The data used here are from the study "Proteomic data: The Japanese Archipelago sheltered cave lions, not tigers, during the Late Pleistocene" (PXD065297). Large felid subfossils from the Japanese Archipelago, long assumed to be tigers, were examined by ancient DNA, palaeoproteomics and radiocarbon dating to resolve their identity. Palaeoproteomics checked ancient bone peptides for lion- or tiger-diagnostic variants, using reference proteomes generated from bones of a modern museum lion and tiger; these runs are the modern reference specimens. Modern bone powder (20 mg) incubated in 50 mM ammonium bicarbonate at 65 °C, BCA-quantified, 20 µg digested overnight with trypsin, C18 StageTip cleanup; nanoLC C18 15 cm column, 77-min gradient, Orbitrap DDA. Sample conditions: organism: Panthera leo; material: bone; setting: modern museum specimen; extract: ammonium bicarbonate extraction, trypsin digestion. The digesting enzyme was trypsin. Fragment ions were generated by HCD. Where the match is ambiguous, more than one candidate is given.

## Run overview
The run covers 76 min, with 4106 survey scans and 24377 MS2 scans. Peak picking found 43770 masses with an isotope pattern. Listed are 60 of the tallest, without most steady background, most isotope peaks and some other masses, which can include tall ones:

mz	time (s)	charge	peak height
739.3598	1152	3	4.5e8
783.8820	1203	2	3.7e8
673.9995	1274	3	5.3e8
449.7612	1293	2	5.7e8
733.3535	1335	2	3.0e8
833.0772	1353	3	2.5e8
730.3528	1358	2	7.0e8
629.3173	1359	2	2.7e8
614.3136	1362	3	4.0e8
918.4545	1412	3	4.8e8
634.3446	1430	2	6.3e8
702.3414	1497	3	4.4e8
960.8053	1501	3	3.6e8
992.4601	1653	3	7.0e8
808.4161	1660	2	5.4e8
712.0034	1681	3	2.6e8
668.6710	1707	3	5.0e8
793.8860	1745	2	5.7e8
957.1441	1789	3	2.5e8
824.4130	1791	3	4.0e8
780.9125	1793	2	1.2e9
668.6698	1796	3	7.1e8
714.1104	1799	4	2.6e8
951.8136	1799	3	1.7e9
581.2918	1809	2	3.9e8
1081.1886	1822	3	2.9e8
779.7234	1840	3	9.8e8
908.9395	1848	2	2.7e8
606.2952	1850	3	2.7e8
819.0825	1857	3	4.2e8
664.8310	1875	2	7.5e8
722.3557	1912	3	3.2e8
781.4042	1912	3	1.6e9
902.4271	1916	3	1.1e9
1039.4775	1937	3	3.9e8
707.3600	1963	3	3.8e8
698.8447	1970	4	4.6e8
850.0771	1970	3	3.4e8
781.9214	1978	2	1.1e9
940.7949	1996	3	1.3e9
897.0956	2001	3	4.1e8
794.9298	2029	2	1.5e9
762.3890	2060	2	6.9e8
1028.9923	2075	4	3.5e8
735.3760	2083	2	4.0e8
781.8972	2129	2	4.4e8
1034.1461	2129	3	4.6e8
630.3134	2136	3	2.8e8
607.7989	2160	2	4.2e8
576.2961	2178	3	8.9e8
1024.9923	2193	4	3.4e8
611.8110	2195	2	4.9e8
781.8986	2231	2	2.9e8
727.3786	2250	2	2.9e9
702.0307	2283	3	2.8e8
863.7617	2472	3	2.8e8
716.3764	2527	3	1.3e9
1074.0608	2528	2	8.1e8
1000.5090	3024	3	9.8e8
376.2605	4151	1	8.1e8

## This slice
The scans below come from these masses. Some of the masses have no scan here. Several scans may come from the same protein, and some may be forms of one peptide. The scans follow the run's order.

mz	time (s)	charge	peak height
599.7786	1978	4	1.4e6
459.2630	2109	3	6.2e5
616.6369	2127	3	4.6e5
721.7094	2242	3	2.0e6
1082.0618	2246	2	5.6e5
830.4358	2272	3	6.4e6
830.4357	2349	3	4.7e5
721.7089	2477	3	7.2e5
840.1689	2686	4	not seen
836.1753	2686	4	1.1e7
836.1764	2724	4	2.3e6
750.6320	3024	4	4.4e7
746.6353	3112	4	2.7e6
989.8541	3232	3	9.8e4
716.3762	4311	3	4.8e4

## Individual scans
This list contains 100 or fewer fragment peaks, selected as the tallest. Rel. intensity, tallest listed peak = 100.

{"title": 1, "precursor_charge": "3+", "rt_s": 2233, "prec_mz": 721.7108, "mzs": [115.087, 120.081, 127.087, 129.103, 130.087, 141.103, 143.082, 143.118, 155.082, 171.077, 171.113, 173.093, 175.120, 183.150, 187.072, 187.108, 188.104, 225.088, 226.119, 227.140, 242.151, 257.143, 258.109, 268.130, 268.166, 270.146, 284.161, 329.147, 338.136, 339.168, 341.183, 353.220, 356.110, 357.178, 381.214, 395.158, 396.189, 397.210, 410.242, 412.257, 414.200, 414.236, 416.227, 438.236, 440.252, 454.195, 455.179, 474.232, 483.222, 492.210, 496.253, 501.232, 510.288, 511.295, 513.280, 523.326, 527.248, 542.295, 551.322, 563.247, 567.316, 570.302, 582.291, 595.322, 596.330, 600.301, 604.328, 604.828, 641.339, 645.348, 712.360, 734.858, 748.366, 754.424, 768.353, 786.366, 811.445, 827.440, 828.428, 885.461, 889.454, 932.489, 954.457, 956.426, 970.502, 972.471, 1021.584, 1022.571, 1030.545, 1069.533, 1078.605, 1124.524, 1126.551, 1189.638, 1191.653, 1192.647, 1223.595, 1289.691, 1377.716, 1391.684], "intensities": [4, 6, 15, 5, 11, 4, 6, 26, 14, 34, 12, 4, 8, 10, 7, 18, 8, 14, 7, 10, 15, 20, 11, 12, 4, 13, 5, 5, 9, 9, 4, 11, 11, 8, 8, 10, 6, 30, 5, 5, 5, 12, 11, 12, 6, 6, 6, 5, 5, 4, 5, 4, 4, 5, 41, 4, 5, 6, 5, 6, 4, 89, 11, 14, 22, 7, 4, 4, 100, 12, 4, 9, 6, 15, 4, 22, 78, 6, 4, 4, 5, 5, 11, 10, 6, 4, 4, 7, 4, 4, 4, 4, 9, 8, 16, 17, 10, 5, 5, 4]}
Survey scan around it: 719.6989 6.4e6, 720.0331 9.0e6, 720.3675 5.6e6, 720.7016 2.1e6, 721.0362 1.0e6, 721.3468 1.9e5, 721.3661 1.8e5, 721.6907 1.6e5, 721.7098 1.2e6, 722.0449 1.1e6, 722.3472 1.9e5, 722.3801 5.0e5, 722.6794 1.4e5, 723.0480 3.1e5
Ion assignments: y1 175.120; y4 416.227; y5 513.280; y5++ 257.143; y6 570.302; y7 641.339; y8 754.424; y9 811.445; y13++ 604.328; b2 171.113; b3 284.161; b4 341.183; b5 440.252; b13 1126.551; y5-NH3 496.253; b16-H2O 1391.684; a2 143.118; a5 412.257; int AGP 226.119; int GIA 242.151; int GPP[Oxidation] 268.130; int P[Oxidation]GV 270.146; int AGPP[Oxidation] 339.168; int P[Oxidation]GVS 357.178; int P[Oxidation]GP[Oxidation]L 397.210; int P[Oxidation]GVSG 414.200; int P[Oxidation]GVSGS 501.232; int P[Oxidation]GP[Oxidation]LGI 567.316; y13++ isotope 604.828
Peptide call: GLP[Oxidation]GVSGSVGEP[Oxidation]GP[Oxidation]LGIAGPP[Oxidation]GAR (0.70); or anything else (0.30)

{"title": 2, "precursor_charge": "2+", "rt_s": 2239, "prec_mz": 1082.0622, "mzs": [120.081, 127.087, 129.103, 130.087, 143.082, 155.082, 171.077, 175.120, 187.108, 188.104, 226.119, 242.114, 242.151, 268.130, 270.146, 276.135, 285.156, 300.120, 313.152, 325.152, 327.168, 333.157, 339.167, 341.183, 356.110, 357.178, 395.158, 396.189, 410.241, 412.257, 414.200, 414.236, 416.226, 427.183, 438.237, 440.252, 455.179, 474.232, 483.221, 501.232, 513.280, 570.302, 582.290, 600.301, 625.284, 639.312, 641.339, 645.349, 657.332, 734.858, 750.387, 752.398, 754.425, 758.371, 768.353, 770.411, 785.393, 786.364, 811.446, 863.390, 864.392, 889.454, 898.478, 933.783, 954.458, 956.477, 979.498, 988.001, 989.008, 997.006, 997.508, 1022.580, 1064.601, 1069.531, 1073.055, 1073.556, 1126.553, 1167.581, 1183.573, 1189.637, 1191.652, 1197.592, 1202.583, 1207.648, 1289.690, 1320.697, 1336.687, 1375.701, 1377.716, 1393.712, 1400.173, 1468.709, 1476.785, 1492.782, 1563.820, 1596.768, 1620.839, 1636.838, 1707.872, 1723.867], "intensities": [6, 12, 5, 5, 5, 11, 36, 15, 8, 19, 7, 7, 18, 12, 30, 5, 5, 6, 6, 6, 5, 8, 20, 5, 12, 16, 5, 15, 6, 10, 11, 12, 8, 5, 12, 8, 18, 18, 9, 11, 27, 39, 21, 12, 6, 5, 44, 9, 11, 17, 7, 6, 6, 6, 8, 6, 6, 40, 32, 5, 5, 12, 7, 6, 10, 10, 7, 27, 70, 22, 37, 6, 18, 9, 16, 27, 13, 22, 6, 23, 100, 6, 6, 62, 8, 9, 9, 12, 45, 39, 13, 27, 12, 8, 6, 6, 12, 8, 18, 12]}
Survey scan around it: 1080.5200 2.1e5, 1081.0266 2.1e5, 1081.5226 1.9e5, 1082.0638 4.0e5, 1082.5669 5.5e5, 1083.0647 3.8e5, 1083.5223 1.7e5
Ion assignments: y1 175.120; y4 416.226; y5 513.280; y6 570.302; y7 641.339; y8 754.425; y9 811.446; y13 1207.648; y14 1336.687; y15 1393.712; y16 1492.782; y18 1636.838; y19 1723.867; y22++ 997.006; b4 341.183; b5 440.252; b9 770.411; b11 956.477; y15-H2O 1375.701; y22-H2O++ 988.001; b9-H2O 752.398; a5 412.257; p-H2O++ 1073.055; p-NH3++ 1073.556; int AGP 226.119; int P[Oxidation]GA 242.114; int GIA 242.151; int GPP[Oxidation] 268.130; int P[Oxidation]GV 270.146; int GEP[Oxidation] 300.120; int GPP[Oxidation]G 325.152; int AGPP[Oxidation] 339.167; int P[Oxidation]GVS 357.178; int P[Oxidation]GVSG 414.200; int P[Oxidation]GVSGS 501.232; y22++ isotope 997.508
Peptide call: GLP[Oxidation]GVSGSVGEP[Oxidation]GP[Oxidation]LGIAGPP[Oxidation]GAR (0.55); or anything else (0.45)

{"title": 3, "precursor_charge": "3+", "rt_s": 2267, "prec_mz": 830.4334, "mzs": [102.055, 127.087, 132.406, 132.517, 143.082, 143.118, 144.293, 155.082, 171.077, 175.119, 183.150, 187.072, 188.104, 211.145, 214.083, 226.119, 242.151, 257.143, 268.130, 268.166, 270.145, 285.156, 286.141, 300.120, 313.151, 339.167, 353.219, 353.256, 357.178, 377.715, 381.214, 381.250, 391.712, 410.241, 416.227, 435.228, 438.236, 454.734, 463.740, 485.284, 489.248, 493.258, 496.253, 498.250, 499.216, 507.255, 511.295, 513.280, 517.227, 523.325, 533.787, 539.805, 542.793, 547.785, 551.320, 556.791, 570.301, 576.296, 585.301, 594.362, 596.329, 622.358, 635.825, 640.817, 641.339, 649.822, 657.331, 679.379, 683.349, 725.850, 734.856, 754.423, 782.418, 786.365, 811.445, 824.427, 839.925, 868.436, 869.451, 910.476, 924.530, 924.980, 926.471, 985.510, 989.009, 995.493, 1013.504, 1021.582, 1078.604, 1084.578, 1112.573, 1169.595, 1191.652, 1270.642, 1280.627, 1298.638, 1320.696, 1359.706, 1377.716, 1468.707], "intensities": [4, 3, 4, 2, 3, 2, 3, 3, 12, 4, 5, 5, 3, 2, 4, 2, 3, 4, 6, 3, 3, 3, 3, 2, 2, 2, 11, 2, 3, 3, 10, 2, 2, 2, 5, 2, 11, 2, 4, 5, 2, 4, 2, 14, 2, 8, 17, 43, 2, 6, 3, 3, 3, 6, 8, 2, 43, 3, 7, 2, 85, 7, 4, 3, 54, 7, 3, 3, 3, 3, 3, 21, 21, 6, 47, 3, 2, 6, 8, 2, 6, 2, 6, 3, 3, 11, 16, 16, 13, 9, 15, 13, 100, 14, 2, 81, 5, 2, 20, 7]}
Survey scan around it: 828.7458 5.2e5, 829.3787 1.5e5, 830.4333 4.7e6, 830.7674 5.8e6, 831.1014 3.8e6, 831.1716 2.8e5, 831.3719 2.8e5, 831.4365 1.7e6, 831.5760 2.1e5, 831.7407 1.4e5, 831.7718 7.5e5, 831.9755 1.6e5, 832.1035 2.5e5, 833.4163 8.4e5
Ion assignments: y1 175.119; y4 416.227; y6 570.301; y7 641.339; y8 754.423; y8++ 377.715; y9 811.445; y10 924.530; y11 1021.582; y11++ 511.295; y12 1078.604; y12++ 539.805; y13 1191.652; y13++ 596.329; y14 1320.696; y15 1377.716; b2 187.072; b5 513.280; b5++ 257.143; b7 683.349; b8 782.418; b8++ 391.712; b9 869.451; b9++ 435.228; b10 926.471; b10++ 463.740; b11 1013.504; b11++ 507.255; b12 1112.573; b12++ 556.791; b13 1169.595; b13++ 585.301; b14 1298.638; b14++ 649.822; b16 1468.707; b16++ 734.856; b18++ 839.925; b19++ 868.436; b20++ 924.980; b22++ 989.009; y15-H2O 1359.706; b5-NH3 496.253; b10-H2O++ 454.734; b11-H2O 995.493; b11-H2O++ 498.250; b12-H2O++ 547.785; b13-H2O++ 576.296; b14-H2O 1280.627; b14-H2O++ 640.817; b16-H2O++ 725.850; a5 485.284; a11 985.510; a12 1084.578; a14 1270.642; p-H2O+++ 824.427; int GP-CO 127.087; int P[Oxidation]G-CO 143.082; int GP 155.082; int P[Oxidation]G 171.077; int PL-CO 183.150; int PL 211.145; int AGP 226.119; int GIA 242.151; int P[Oxidation]GP 268.130; int GPL 268.166; int P[Oxidation]GV 270.145; int VGE 286.141; int GEP[Oxidation] 300.120; int AGPP[Oxidation] 339.167; int P[Oxidation]GVS 357.178; int P[Oxidation]GPL 381.214; int PLGI 381.250; int P[Oxidation]GPLG 438.236; int P[Oxidation]GPLGI 551.320; imm(E) 102.055
Peptide call: GERGLP[Oxidation]GVSGSVGEP[Oxidation]GPLGIAGPP[Oxidation]GAR (0.70); or anything else (0.30)

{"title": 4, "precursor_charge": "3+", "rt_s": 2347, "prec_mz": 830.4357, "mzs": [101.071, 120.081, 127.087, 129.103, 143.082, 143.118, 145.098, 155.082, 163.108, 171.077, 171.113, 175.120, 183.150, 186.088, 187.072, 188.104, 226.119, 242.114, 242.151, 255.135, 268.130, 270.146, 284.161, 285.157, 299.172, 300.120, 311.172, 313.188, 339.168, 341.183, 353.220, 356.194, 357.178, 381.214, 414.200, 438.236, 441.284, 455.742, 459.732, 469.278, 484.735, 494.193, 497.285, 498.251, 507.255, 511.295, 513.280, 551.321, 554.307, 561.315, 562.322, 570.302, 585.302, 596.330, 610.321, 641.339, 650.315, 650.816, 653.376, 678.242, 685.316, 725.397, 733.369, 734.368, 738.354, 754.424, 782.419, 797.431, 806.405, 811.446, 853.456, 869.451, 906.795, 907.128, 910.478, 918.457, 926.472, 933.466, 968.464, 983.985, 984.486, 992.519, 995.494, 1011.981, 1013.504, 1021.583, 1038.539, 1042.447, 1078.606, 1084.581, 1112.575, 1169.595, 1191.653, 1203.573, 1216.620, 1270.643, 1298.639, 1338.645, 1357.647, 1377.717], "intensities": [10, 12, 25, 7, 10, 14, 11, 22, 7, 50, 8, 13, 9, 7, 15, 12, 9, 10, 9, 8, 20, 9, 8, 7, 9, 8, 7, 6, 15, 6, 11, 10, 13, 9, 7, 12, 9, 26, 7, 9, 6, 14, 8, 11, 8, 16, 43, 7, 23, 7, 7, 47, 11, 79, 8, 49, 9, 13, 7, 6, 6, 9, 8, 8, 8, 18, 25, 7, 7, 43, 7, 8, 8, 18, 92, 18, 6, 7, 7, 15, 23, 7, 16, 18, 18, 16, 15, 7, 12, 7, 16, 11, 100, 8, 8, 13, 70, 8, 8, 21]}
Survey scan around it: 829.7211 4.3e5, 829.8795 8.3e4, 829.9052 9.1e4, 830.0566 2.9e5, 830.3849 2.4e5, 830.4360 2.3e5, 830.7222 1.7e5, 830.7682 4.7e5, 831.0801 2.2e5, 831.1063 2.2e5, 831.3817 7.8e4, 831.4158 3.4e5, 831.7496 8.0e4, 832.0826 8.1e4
Ion assignments: y1 175.120; y6 570.302; y7 641.339; y8 754.424; y9 811.446; y11 1021.583; y11++ 511.295; y12 1078.606; y13 1191.653; y13++ 596.330; y15 1377.717; b2 187.072; b5 513.280; b8 782.419; b9 869.451; b10 926.472; b11 1013.504; b11++ 507.255; b12 1112.575; b13 1169.595; b13++ 585.302; b14 1298.639; b11-H2O 995.494; b11-H2O++ 498.251; a12 1084.581; a14 1270.643; int GP-CO 127.087; int P[Oxidation]G-CO 143.082; int GL-CO 143.118; int GP 155.082; int P[Oxidation]G 171.077; int GL 171.113; int AGP 226.119; int P[Oxidation]GA 242.114; int GIA 242.151; int P[Oxidation]GP 268.130; int P[Oxidation]GV 270.146; int GLP[Oxidation] 284.161; int GIAG 299.172; int GEP[Oxidation] 300.120; int AGPP[Oxidation] 339.168; int GLP[Oxidation]G 341.183; int P[Oxidation]GVS 357.178; int P[Oxidation]GPL 381.214; int P[Oxidation]GVSG 414.200; int P[Oxidation]GPLG 438.236; int P[Oxidation]GPLGI 551.321
Peptide call: GERGLP[Oxidation]GVSGSVGEP[Oxidation]GPLGIAGPP[Oxidation]GAR (0.65); or anything else (0.35)

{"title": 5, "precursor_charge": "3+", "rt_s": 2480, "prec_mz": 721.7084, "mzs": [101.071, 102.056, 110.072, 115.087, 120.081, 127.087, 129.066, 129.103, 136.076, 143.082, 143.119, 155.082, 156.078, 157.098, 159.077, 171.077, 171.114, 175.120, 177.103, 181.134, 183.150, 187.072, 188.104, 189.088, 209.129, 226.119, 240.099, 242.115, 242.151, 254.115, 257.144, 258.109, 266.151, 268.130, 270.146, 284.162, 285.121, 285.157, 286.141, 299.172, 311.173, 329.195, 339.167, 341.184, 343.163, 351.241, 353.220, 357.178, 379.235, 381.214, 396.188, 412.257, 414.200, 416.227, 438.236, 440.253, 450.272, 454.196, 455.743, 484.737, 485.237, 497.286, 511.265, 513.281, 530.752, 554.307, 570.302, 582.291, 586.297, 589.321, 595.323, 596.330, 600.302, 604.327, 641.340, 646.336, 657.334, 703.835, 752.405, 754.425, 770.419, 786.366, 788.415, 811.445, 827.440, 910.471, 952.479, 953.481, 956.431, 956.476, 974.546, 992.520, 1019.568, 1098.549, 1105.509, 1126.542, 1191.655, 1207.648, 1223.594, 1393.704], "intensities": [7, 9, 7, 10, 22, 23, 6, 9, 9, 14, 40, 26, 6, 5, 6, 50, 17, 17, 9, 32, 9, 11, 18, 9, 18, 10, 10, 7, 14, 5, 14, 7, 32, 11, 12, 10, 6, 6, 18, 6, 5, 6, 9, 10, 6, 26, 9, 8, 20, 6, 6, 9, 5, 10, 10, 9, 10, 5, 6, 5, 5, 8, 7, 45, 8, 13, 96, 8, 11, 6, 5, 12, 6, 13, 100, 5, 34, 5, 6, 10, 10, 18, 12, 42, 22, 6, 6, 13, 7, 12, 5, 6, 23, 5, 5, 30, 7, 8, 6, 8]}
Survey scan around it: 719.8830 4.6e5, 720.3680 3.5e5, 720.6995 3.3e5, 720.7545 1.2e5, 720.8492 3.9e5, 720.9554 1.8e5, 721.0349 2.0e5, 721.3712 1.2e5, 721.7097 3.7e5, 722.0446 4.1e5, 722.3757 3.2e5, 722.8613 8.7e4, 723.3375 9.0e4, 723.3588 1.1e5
Ion assignments: -
Peptide call: none found

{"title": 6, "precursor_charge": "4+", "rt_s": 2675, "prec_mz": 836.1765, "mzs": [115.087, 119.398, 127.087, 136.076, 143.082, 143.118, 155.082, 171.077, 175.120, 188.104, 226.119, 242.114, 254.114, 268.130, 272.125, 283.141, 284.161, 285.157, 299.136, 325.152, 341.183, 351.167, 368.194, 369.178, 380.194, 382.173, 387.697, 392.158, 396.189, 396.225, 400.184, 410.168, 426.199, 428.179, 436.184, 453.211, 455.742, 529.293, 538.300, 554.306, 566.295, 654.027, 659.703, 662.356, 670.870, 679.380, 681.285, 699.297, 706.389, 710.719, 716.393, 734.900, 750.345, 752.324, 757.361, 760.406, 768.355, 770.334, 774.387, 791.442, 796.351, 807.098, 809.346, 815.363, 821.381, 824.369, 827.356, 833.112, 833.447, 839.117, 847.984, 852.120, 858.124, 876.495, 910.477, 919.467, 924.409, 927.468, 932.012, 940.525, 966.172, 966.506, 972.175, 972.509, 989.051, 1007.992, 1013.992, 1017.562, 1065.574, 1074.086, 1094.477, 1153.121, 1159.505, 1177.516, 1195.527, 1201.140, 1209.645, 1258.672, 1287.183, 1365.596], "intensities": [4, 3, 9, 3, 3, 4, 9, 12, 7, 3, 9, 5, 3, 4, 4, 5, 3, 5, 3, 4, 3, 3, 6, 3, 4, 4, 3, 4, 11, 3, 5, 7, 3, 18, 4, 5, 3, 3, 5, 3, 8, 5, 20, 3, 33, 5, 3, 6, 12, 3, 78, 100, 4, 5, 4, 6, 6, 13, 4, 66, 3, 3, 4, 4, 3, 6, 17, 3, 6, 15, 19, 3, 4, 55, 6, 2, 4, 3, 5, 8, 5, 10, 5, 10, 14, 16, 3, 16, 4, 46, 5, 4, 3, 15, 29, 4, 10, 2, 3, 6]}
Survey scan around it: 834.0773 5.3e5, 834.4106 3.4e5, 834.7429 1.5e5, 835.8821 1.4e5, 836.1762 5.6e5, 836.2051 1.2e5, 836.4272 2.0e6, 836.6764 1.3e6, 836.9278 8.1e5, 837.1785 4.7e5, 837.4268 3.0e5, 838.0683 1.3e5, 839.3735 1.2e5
Ion assignments: y1 175.120; y7 774.387; y7++ 387.697; y10++ 529.293; y13++ 670.870; y14++ 706.389; y15++ 734.900; y16++ 791.442; y17++ 847.984; y18++ 876.495; y19++ 940.525; y20++ 989.051; y20+++ 659.703; y21++ 1017.562; y22++ 1074.086; y22+++ 716.393; y24++ 1153.121; y25++ 1209.645; y26+++ 839.117; y27+++ 858.124; y31+++ 972.175; b2 155.082; b3 242.114; b4 299.136; b5 428.179; b8 699.297; b9 770.334; b10 827.356; b11 924.409; b13 1094.477; b14 1195.527; b16 1365.596; y7-NH3 757.361; y9-NH3 927.468; y13-NH3++ 662.356; y19-NH3++ 932.012; y22-NH3++ 1065.574; y25-NH3++ 1201.140; b5-H2O 410.168; b8-H2O 681.285; b9-H2O 752.324; b10-H2O 809.346; b14-H2O 1177.516; a2 127.087; a5 400.184; int P[Oxidation]G-CO 143.082; int P[Oxidation]G 171.077; int PQ 226.119; int P[Oxidation]GT-H2O 254.114; int GPP[Oxidation] 268.130; int P[Oxidation]GT 272.125; int GPQ 283.141; int P[Oxidation]GI 284.161; int GPP[Oxidation]G 325.152; int GLP[Oxidation]G 341.183; int PP[Oxidation]GT 369.178; int P[Oxidation]GPQ 396.189; int PQGL 396.225; int P[Oxidation]GPQG 453.211; int P[Oxidation]GPQGL 566.295; y31+++ isotope 972.509
Peptide call: GPSGEP[Oxidation]GTAGPP[Oxidation]GTP[Oxidation]GPQGLLGAP[Oxidation]GILGLP[Oxidation]GSRGER (0.70); or anything else (0.30)

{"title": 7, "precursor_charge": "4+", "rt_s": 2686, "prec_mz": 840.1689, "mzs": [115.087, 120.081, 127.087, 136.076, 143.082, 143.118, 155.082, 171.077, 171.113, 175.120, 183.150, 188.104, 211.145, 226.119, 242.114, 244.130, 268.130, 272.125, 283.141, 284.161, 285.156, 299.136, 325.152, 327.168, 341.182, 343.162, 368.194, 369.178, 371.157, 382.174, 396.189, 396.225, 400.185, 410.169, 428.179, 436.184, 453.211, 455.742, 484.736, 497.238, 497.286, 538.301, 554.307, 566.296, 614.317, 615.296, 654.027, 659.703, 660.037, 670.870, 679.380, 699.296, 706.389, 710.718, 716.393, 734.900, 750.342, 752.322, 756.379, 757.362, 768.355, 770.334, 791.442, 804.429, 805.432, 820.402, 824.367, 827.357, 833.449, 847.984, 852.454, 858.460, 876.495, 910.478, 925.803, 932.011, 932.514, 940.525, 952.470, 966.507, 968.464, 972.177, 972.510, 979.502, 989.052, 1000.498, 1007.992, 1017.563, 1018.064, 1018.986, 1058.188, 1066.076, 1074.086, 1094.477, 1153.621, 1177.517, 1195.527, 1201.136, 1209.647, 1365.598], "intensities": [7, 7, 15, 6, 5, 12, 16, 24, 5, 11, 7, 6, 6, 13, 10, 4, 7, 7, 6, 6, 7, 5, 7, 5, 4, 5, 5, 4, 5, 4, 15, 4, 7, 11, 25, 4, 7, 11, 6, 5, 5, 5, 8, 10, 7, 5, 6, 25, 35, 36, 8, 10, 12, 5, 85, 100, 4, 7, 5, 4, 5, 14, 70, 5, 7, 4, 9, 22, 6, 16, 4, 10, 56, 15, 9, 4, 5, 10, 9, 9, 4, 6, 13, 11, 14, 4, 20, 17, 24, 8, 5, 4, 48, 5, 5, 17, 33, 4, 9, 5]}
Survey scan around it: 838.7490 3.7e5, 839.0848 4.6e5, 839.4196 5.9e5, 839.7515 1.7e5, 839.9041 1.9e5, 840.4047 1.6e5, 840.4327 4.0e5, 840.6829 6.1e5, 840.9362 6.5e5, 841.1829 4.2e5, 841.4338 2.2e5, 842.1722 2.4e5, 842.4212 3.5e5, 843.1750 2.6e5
Ion assignments: y1 175.120; y13++ 670.870; y14++ 706.389; y15++ 734.900; y16++ 791.442; y17++ 847.984; y18++ 876.495; y19++ 940.525; y20++ 989.052; y20+++ 659.703; y21++ 1017.563; y22++ 1074.086; y22+++ 716.393; y25++ 1209.647; b2 155.082; b3 242.114; b4 299.136; b5 428.179; b8 699.296; b9 770.334; b10 827.357; y7-H2O 756.379; y7-NH3 757.362; y19-NH3++ 932.011; y25-NH3++ 1201.136; b5-H2O 410.169; b9-H2O 752.322; a2 127.087; a5 400.185; int P[Oxidation]G-CO 143.082; int GL-CO 143.118; int P[Oxidation]G 171.077; int GL 171.113; int PQ 226.119; int P[Oxidation]GP 268.130; int P[Oxidation]GT 272.125; int GPQ 283.141; int P[Oxidation]GI 284.161; int GLP[Oxidation]G 341.182; int P[Oxidation]GTA 343.162; int TP[Oxidation]GP 369.178; int PSGE 371.157; int P[Oxidation]GPQ 396.189; int PQGL 396.225; int P[Oxidation]GPQG 453.211; int P[Oxidation]GPQGL 566.296; y20+++ isotope 660.037; y19-NH3++ isotope 932.514; y21++ isotope 1018.064
Peptide call: GPSGEP[Oxidation]GTAGP[Oxidation]P[Oxidation]GTP[Oxidation]GPQGLLGAP[Oxidation]GILGLP[Oxidation]GSRGER (0.40); or anything else (0.60)

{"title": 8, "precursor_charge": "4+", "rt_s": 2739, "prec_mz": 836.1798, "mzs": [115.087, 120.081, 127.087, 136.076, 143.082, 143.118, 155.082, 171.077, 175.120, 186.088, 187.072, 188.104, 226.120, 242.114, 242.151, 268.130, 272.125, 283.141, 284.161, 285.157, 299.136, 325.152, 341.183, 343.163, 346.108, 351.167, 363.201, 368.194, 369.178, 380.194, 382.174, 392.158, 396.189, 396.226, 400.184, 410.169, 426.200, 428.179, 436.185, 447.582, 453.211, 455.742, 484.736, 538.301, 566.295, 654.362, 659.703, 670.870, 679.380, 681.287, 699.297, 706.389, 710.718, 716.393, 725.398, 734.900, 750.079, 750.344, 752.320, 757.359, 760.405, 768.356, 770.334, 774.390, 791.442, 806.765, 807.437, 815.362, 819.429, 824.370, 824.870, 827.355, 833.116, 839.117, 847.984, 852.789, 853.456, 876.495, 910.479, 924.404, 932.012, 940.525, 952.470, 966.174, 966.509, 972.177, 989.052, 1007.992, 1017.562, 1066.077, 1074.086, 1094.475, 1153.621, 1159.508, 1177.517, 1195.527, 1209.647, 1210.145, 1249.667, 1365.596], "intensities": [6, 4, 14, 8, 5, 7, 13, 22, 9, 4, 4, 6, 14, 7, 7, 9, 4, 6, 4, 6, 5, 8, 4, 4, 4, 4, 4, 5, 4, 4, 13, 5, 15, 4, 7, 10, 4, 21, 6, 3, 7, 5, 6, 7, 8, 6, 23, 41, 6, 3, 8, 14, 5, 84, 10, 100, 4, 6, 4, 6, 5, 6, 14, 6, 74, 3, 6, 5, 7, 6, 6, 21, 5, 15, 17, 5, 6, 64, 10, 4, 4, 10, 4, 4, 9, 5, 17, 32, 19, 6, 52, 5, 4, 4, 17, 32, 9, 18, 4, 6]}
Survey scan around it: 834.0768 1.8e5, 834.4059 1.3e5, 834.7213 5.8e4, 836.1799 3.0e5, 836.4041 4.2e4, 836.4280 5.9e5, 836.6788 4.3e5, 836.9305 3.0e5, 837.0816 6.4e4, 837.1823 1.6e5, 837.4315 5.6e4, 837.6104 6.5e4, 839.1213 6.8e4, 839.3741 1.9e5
Ion assignments: y1 175.120; y7 774.390; y13++ 670.870; y13+++ 447.582; y14++ 706.389; y15++ 734.900; y16++ 791.442; y17++ 847.984; y18++ 876.495; y19++ 940.525; y20++ 989.052; y20+++ 659.703; y21++ 1017.562; y22++ 1074.086; y22+++ 716.393; y23+++ 750.079; y25++ 1209.647; y25+++ 806.765; y26+++ 839.117; y31+++ 972.177; b2 155.082; b3 242.114; b4 299.136; b5 428.179; b8 699.297; b9 770.334; b10 827.355; b11 924.404; b13 1094.475; b14 1195.527; b16 1365.596; y7-NH3 757.359; y19-NH3++ 932.012; y26-NH3++ 1249.667; b5-H2O 410.169; b8-H2O 681.287; b9-H2O 752.320; b14-H2O 1177.517; a2 127.087; a5 400.184; int P[Oxidation]G-CO 143.082; int P[Oxidation]G 171.077; int QG 186.088; int GE 187.072; int PQ 226.120; int LGA 242.151; int GPP[Oxidation] 268.130; int P[Oxidation]GT 272.125; int GPQ 283.141; int P[Oxidation]GI 284.161; int GPP[Oxidation]G 325.152; int GLP[Oxidation]G 341.183; int P[Oxidation]GTA 343.163; int PP[Oxidation]GT 369.178; int P[Oxidation]GPQ 396.189; int PQGL 396.226; int P[Oxidation]GPQG 453.211; int P[Oxidation]GPQGL 566.295; y25++ isotope 1210.145
Peptide call: GPSGEP[Oxidation]GTAGPP[Oxidation]GTP[Oxidation]GPQGLLGAP[Oxidation]GILGLP[Oxidation]GSRGER (0.70); or anything else (0.30)

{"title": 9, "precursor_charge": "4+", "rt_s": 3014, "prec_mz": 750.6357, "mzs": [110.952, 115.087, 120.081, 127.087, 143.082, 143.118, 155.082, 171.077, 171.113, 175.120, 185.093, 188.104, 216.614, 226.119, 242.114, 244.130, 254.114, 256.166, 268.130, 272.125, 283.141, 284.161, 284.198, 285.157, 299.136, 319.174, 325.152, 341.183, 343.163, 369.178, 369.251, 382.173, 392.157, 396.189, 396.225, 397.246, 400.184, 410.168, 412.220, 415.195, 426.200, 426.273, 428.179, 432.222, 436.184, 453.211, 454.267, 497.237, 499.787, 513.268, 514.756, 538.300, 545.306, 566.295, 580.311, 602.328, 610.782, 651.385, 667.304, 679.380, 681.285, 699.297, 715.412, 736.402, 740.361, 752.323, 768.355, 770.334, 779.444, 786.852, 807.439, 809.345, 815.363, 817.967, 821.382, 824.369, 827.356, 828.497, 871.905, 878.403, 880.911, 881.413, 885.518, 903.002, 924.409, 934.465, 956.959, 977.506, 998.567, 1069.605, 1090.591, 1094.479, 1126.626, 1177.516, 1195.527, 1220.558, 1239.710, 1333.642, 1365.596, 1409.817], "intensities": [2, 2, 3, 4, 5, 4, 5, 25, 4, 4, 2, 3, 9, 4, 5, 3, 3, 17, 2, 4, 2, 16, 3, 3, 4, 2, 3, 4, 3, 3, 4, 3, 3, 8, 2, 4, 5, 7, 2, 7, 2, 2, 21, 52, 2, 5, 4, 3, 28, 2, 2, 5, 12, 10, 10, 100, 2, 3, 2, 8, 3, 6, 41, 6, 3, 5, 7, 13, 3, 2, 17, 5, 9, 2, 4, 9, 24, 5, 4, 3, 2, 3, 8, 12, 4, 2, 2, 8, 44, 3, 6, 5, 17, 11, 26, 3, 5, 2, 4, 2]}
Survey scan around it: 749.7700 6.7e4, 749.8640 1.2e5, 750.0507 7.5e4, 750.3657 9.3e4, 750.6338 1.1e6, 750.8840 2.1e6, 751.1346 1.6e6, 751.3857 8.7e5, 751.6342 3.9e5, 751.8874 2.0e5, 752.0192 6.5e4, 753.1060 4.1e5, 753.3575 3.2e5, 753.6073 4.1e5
Ion assignments: y1 175.120; y3 319.174; y4 432.222; y4++ 216.614; y5 545.306; y6 602.328; y7 715.412; y8 828.497; y9 885.518; y10 998.567; y10++ 499.787; y11 1069.605; y12 1126.626; y13 1239.710; y15 1409.817; y17++ 817.967; y19++ 903.002; b2 155.082; b3 242.114; b4 299.136; b5 428.179; b8 699.297; b9 770.334; b10 827.356; b11 924.409; b13 1094.479; b14 1195.527; b16 1365.596; y4-NH3 415.195; b5-H2O 410.168; b8-H2O 681.285; b9-H2O 752.323; b10-H2O 809.345; b14-H2O 1177.516; a2 127.087; a5 400.184; int P[Oxidation]G-CO 143.082; int GL-CO 143.118; int P[Oxidation]G 171.077; int GL 171.113; int PS 185.093; int PQ 226.119; int P[Oxidation]GT-H2O 254.114; int GPP[Oxidation] 268.130; int P[Oxidation]GT 272.125; int GPQ 283.141; int P[Oxidation]GI 284.161; int GLL 284.198; int GPP[Oxidation]G 325.152; int GLP[Oxidation]G 341.183; int P[Oxidation]GTA 343.163; int PP[Oxidation]GT 369.178; int P[Oxidation]GPQ 396.189; int PQGL 396.225; int P[Oxidation]GIL 397.246; int P[Oxidation]GPQG 453.211; int P[Oxidation]GILG 454.267; int P[Oxidation]GTAGP 497.237; int P[Oxidation]GPQGL 566.295
Peptide call: GPSGEP[Oxidation]GTAGPP[Oxidation]GTP[Oxidation]GPQGLLGAP[Oxidation]GILGLP[Oxidation]GSR (0.70); or anything else (0.30)

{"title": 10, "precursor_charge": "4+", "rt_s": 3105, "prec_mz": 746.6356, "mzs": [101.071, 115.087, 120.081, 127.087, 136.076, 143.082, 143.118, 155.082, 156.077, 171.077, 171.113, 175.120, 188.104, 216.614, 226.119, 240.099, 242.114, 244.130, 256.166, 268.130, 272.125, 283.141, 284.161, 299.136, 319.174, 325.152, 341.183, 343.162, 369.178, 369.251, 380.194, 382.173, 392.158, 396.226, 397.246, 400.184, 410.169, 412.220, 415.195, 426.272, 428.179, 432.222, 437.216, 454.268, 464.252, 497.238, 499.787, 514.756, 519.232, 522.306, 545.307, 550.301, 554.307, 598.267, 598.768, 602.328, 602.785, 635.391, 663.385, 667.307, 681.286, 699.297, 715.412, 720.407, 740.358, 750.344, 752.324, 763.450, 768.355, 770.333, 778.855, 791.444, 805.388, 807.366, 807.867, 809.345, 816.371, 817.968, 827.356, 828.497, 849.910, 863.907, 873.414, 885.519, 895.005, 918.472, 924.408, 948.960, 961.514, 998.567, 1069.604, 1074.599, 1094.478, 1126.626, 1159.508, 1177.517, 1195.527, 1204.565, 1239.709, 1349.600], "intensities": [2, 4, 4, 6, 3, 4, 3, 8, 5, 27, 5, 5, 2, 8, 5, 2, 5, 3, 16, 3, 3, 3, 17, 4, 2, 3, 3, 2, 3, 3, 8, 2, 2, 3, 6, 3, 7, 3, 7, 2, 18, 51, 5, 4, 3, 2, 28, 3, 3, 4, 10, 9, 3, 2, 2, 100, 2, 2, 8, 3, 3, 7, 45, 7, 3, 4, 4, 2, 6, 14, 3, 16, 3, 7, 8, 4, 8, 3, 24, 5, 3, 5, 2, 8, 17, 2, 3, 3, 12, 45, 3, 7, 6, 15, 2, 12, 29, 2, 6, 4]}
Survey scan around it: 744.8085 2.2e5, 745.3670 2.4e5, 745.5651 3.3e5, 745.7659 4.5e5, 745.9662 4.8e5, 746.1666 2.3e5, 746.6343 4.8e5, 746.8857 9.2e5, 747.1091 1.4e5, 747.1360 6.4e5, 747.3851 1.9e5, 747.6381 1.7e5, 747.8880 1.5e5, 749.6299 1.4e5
Ion assignments: y1 175.120; y3 319.174; y4 432.222; y4++ 216.614; y5 545.307; y6 602.328; y7 715.412; y8 828.497; y9 885.519; y10 998.567; y10++ 499.787; y11 1069.604; y12 1126.626; y13 1239.709; y17++ 817.968; y19++ 895.005; b2 155.082; b3 242.114; b4 299.136; b5 428.179; b8 699.297; b9 770.333; b10 827.356; b11 924.408; b13 1094.478; b14 1195.527; b16 1349.600; y4-NH3 415.195; b5-H2O 410.169; b8-H2O 681.286; b9-H2O 752.324; b10-H2O 809.345; b14-H2O 1177.517; a2 127.087; a5 400.184; int P[Oxidation]G-CO 143.082; int GL-CO 143.118; int P[Oxidation]G 171.077; int GL 171.113; int PQ 226.119; int GPP[Oxidation] 268.130; int P[Oxidation]GT 272.125; int GPQ 283.141; int P[Oxidation]GI 284.161; int GPP[Oxidation]G 325.152; int GLP[Oxidation]G 341.183; int P[Oxidation]GTA 343.162; int PP[Oxidation]GT 369.178; int PGPQ 380.194; int PQGL 396.226; int P[Oxidation]GIL 397.246; int PGPQG 437.216; int P[Oxidation]GILG 454.268; int P[Oxidation]GTAGP 497.238; int PGPQGL 550.301; imm(Q) 101.071
Peptide call: GPSGEP[Oxidation]GTAGPP[Oxidation]GTPGPQGLLGAP[Oxidation]GILGLP[Oxidation]GSR (0.70); or anything else (0.30)

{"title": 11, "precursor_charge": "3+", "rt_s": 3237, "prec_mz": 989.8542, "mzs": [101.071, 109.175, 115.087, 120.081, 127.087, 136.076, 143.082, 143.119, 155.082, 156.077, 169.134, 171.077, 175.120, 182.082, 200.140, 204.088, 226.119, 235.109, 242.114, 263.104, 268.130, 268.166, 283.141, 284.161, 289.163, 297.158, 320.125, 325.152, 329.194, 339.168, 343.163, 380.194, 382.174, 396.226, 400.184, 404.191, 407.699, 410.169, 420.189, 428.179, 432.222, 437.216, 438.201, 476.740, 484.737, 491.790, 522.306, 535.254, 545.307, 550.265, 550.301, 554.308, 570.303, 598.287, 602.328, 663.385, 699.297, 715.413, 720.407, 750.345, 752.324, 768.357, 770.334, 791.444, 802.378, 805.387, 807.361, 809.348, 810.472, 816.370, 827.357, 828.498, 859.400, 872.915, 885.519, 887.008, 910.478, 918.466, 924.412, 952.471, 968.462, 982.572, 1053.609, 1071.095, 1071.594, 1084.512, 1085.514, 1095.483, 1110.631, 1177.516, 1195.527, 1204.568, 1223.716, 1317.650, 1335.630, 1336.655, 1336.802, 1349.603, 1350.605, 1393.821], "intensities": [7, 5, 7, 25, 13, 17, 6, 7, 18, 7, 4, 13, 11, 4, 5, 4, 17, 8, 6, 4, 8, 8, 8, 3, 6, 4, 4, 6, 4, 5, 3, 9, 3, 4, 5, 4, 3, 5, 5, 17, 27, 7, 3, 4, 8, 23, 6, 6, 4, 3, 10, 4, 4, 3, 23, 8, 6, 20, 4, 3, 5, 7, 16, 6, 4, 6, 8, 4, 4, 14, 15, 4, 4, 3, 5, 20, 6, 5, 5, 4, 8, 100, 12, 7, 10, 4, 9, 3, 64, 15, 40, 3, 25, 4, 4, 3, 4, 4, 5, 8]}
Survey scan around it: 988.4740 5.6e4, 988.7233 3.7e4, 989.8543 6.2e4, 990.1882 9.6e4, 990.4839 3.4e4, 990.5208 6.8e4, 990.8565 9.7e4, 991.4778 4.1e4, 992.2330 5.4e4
Ion assignments: y1 175.120; y4 432.222; y5 545.307; y6 602.328; y7 715.413; y8 828.498; y9 885.519; y10 982.572; y10++ 491.790; y11 1053.609; y12 1110.631; y13 1223.716; y14 1336.802; y15 1393.821; y19++ 887.008; y23++ 1071.095; b2 155.082; b3 242.114; b5 428.179; b8 699.297; b9 770.334; b10 827.357; b11 924.412; b14 1195.527; b16 1349.603; b5-H2O 410.169; b9-H2O 752.324; b10-H2O 809.348; b14-H2O 1177.516; a2 127.087; a5 400.184; int P[Oxidation]G-CO 143.082; int P[Oxidation]G 171.077; int PQ 226.119; int GPP[Oxidation] 268.130; int PGI 268.166; int GPQ 283.141; int GLP[Oxidation] 284.161; int GPP[Oxidation]G 325.152; int AGPP[Oxidation] 339.168; int P[Oxidation]GTA 343.163; int PGPQ 380.194; int PQGL 396.226; int PGPQG 437.216; int PGPQGL 550.301; imm(Q) 101.071; y23++ isotope 1071.594; b16 isotope 1350.605
Peptide call: GPSGEP[Oxidation]GTAGPP[Oxidation]GTPGPQGLLGAPGILGLP[Oxidation]GSR (0.70); or anything else (0.30)

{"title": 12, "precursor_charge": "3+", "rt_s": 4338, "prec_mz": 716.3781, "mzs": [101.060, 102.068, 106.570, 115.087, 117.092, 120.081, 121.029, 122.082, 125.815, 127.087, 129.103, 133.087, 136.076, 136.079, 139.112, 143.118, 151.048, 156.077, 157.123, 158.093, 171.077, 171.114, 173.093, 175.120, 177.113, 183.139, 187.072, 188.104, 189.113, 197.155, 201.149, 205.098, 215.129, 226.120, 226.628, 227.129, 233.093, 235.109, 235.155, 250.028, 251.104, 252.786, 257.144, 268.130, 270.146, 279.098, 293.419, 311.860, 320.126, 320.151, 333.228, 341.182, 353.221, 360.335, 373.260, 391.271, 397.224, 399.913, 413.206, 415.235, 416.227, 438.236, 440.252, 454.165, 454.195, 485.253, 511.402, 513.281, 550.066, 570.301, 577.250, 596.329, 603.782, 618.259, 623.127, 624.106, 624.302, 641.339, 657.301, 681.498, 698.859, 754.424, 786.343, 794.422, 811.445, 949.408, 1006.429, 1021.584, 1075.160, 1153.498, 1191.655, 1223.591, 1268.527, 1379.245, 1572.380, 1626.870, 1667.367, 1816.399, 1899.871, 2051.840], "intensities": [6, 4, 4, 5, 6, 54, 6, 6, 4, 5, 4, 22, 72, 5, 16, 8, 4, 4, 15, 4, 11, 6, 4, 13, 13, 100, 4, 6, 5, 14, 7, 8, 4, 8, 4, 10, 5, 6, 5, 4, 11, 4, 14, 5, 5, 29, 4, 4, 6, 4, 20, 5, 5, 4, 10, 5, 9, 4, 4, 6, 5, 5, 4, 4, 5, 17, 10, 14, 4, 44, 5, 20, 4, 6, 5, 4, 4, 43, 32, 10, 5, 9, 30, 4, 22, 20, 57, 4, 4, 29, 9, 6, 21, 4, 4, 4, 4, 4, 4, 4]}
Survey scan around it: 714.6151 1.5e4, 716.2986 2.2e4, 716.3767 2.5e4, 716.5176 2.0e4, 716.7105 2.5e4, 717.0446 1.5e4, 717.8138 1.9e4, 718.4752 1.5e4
Ion assignments: y1 175.120; y4 416.227; y5 513.281; y5++ 257.144; y6 570.301; y7 641.339; y8 754.424; y9 811.445; y11 1021.584; y13 1191.655; y13++ 596.329; b2 171.114; b4 341.182; b5 440.252; b14 1223.591; y1-NH3 158.093; y9-NH3 794.422; a2 143.118; int AGP 226.120; int P[Oxidation]GP 268.130; int P[Oxidation]GV 270.146; int P[Oxidation]GPLG 438.236
Peptide call: GLP[Oxidation]GVSGSVGEP[Oxidation]GPLGIAGPP[Oxidation]GAR (0.70); or anything else (0.30)

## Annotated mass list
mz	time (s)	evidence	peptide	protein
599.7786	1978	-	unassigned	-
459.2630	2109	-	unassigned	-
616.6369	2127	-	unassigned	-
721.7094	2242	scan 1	GLP[Oxidation]GVSGSVGEP[Oxidation]GP[Oxidation]LGIAGPP[Oxidation]GAR (uncertain)	COL1A2, if the peptide is right
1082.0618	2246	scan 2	GLP[Oxidation]GVSGSVGEP[Oxidation]GP[Oxidation]LGIAGPP[Oxidation]GAR (uncertain)	COL1A2, if the peptide is right
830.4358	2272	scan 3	GERGLP[Oxidation]GVSGSVGEP[Oxidation]GPLGIAGPP[Oxidation]GAR (uncertain)	COL1A2, if the peptide is right
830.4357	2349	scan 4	GERGLP[Oxidation]GVSGSVGEP[Oxidation]GPLGIAGPP[Oxidation]GAR (uncertain)	COL1A2, if the peptide is right
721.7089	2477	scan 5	unassigned	-
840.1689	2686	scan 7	GPSGEP[Oxidation]GTAGP[Oxidation]P[Oxidation]GTP[Oxidation]GPQGLLGAP[Oxidation]GILGLP[Oxidation]GSRGER (only a guess)	COL1A2, if the peptide is right
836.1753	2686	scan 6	GPSGEP[Oxidation]GTAGPP[Oxidation]GTP[Oxidation]GPQGLLGAP[Oxidation]GILGLP[Oxidation]GSRGER (uncertain)	COL1A2, if the peptide is right
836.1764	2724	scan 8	GPSGEP[Oxidation]GTAGPP[Oxidation]GTP[Oxidation]GPQGLLGAP[Oxidation]GILGLP[Oxidation]GSRGER (uncertain)	COL1A2, if the peptide is right
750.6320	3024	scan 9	GPSGEP[Oxidation]GTAGPP[Oxidation]GTP[Oxidation]GPQGLLGAP[Oxidation]GILGLP[Oxidation]GSR (uncertain)	COL1A2, if the peptide is right
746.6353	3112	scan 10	GPSGEP[Oxidation]GTAGPP[Oxidation]GTPGPQGLLGAP[Oxidation]GILGLP[Oxidation]GSR (uncertain)	COL1A2, if the peptide is right
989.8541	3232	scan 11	GPSGEP[Oxidation]GTAGPP[Oxidation]GTPGPQGLLGAPGILGLP[Oxidation]GSR (uncertain)	COL1A2, if the peptide is right
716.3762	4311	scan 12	GLP[Oxidation]GVSGSVGEP[Oxidation]GPLGIAGPP[Oxidation]GAR (uncertain)	COL1A2, if the peptide is right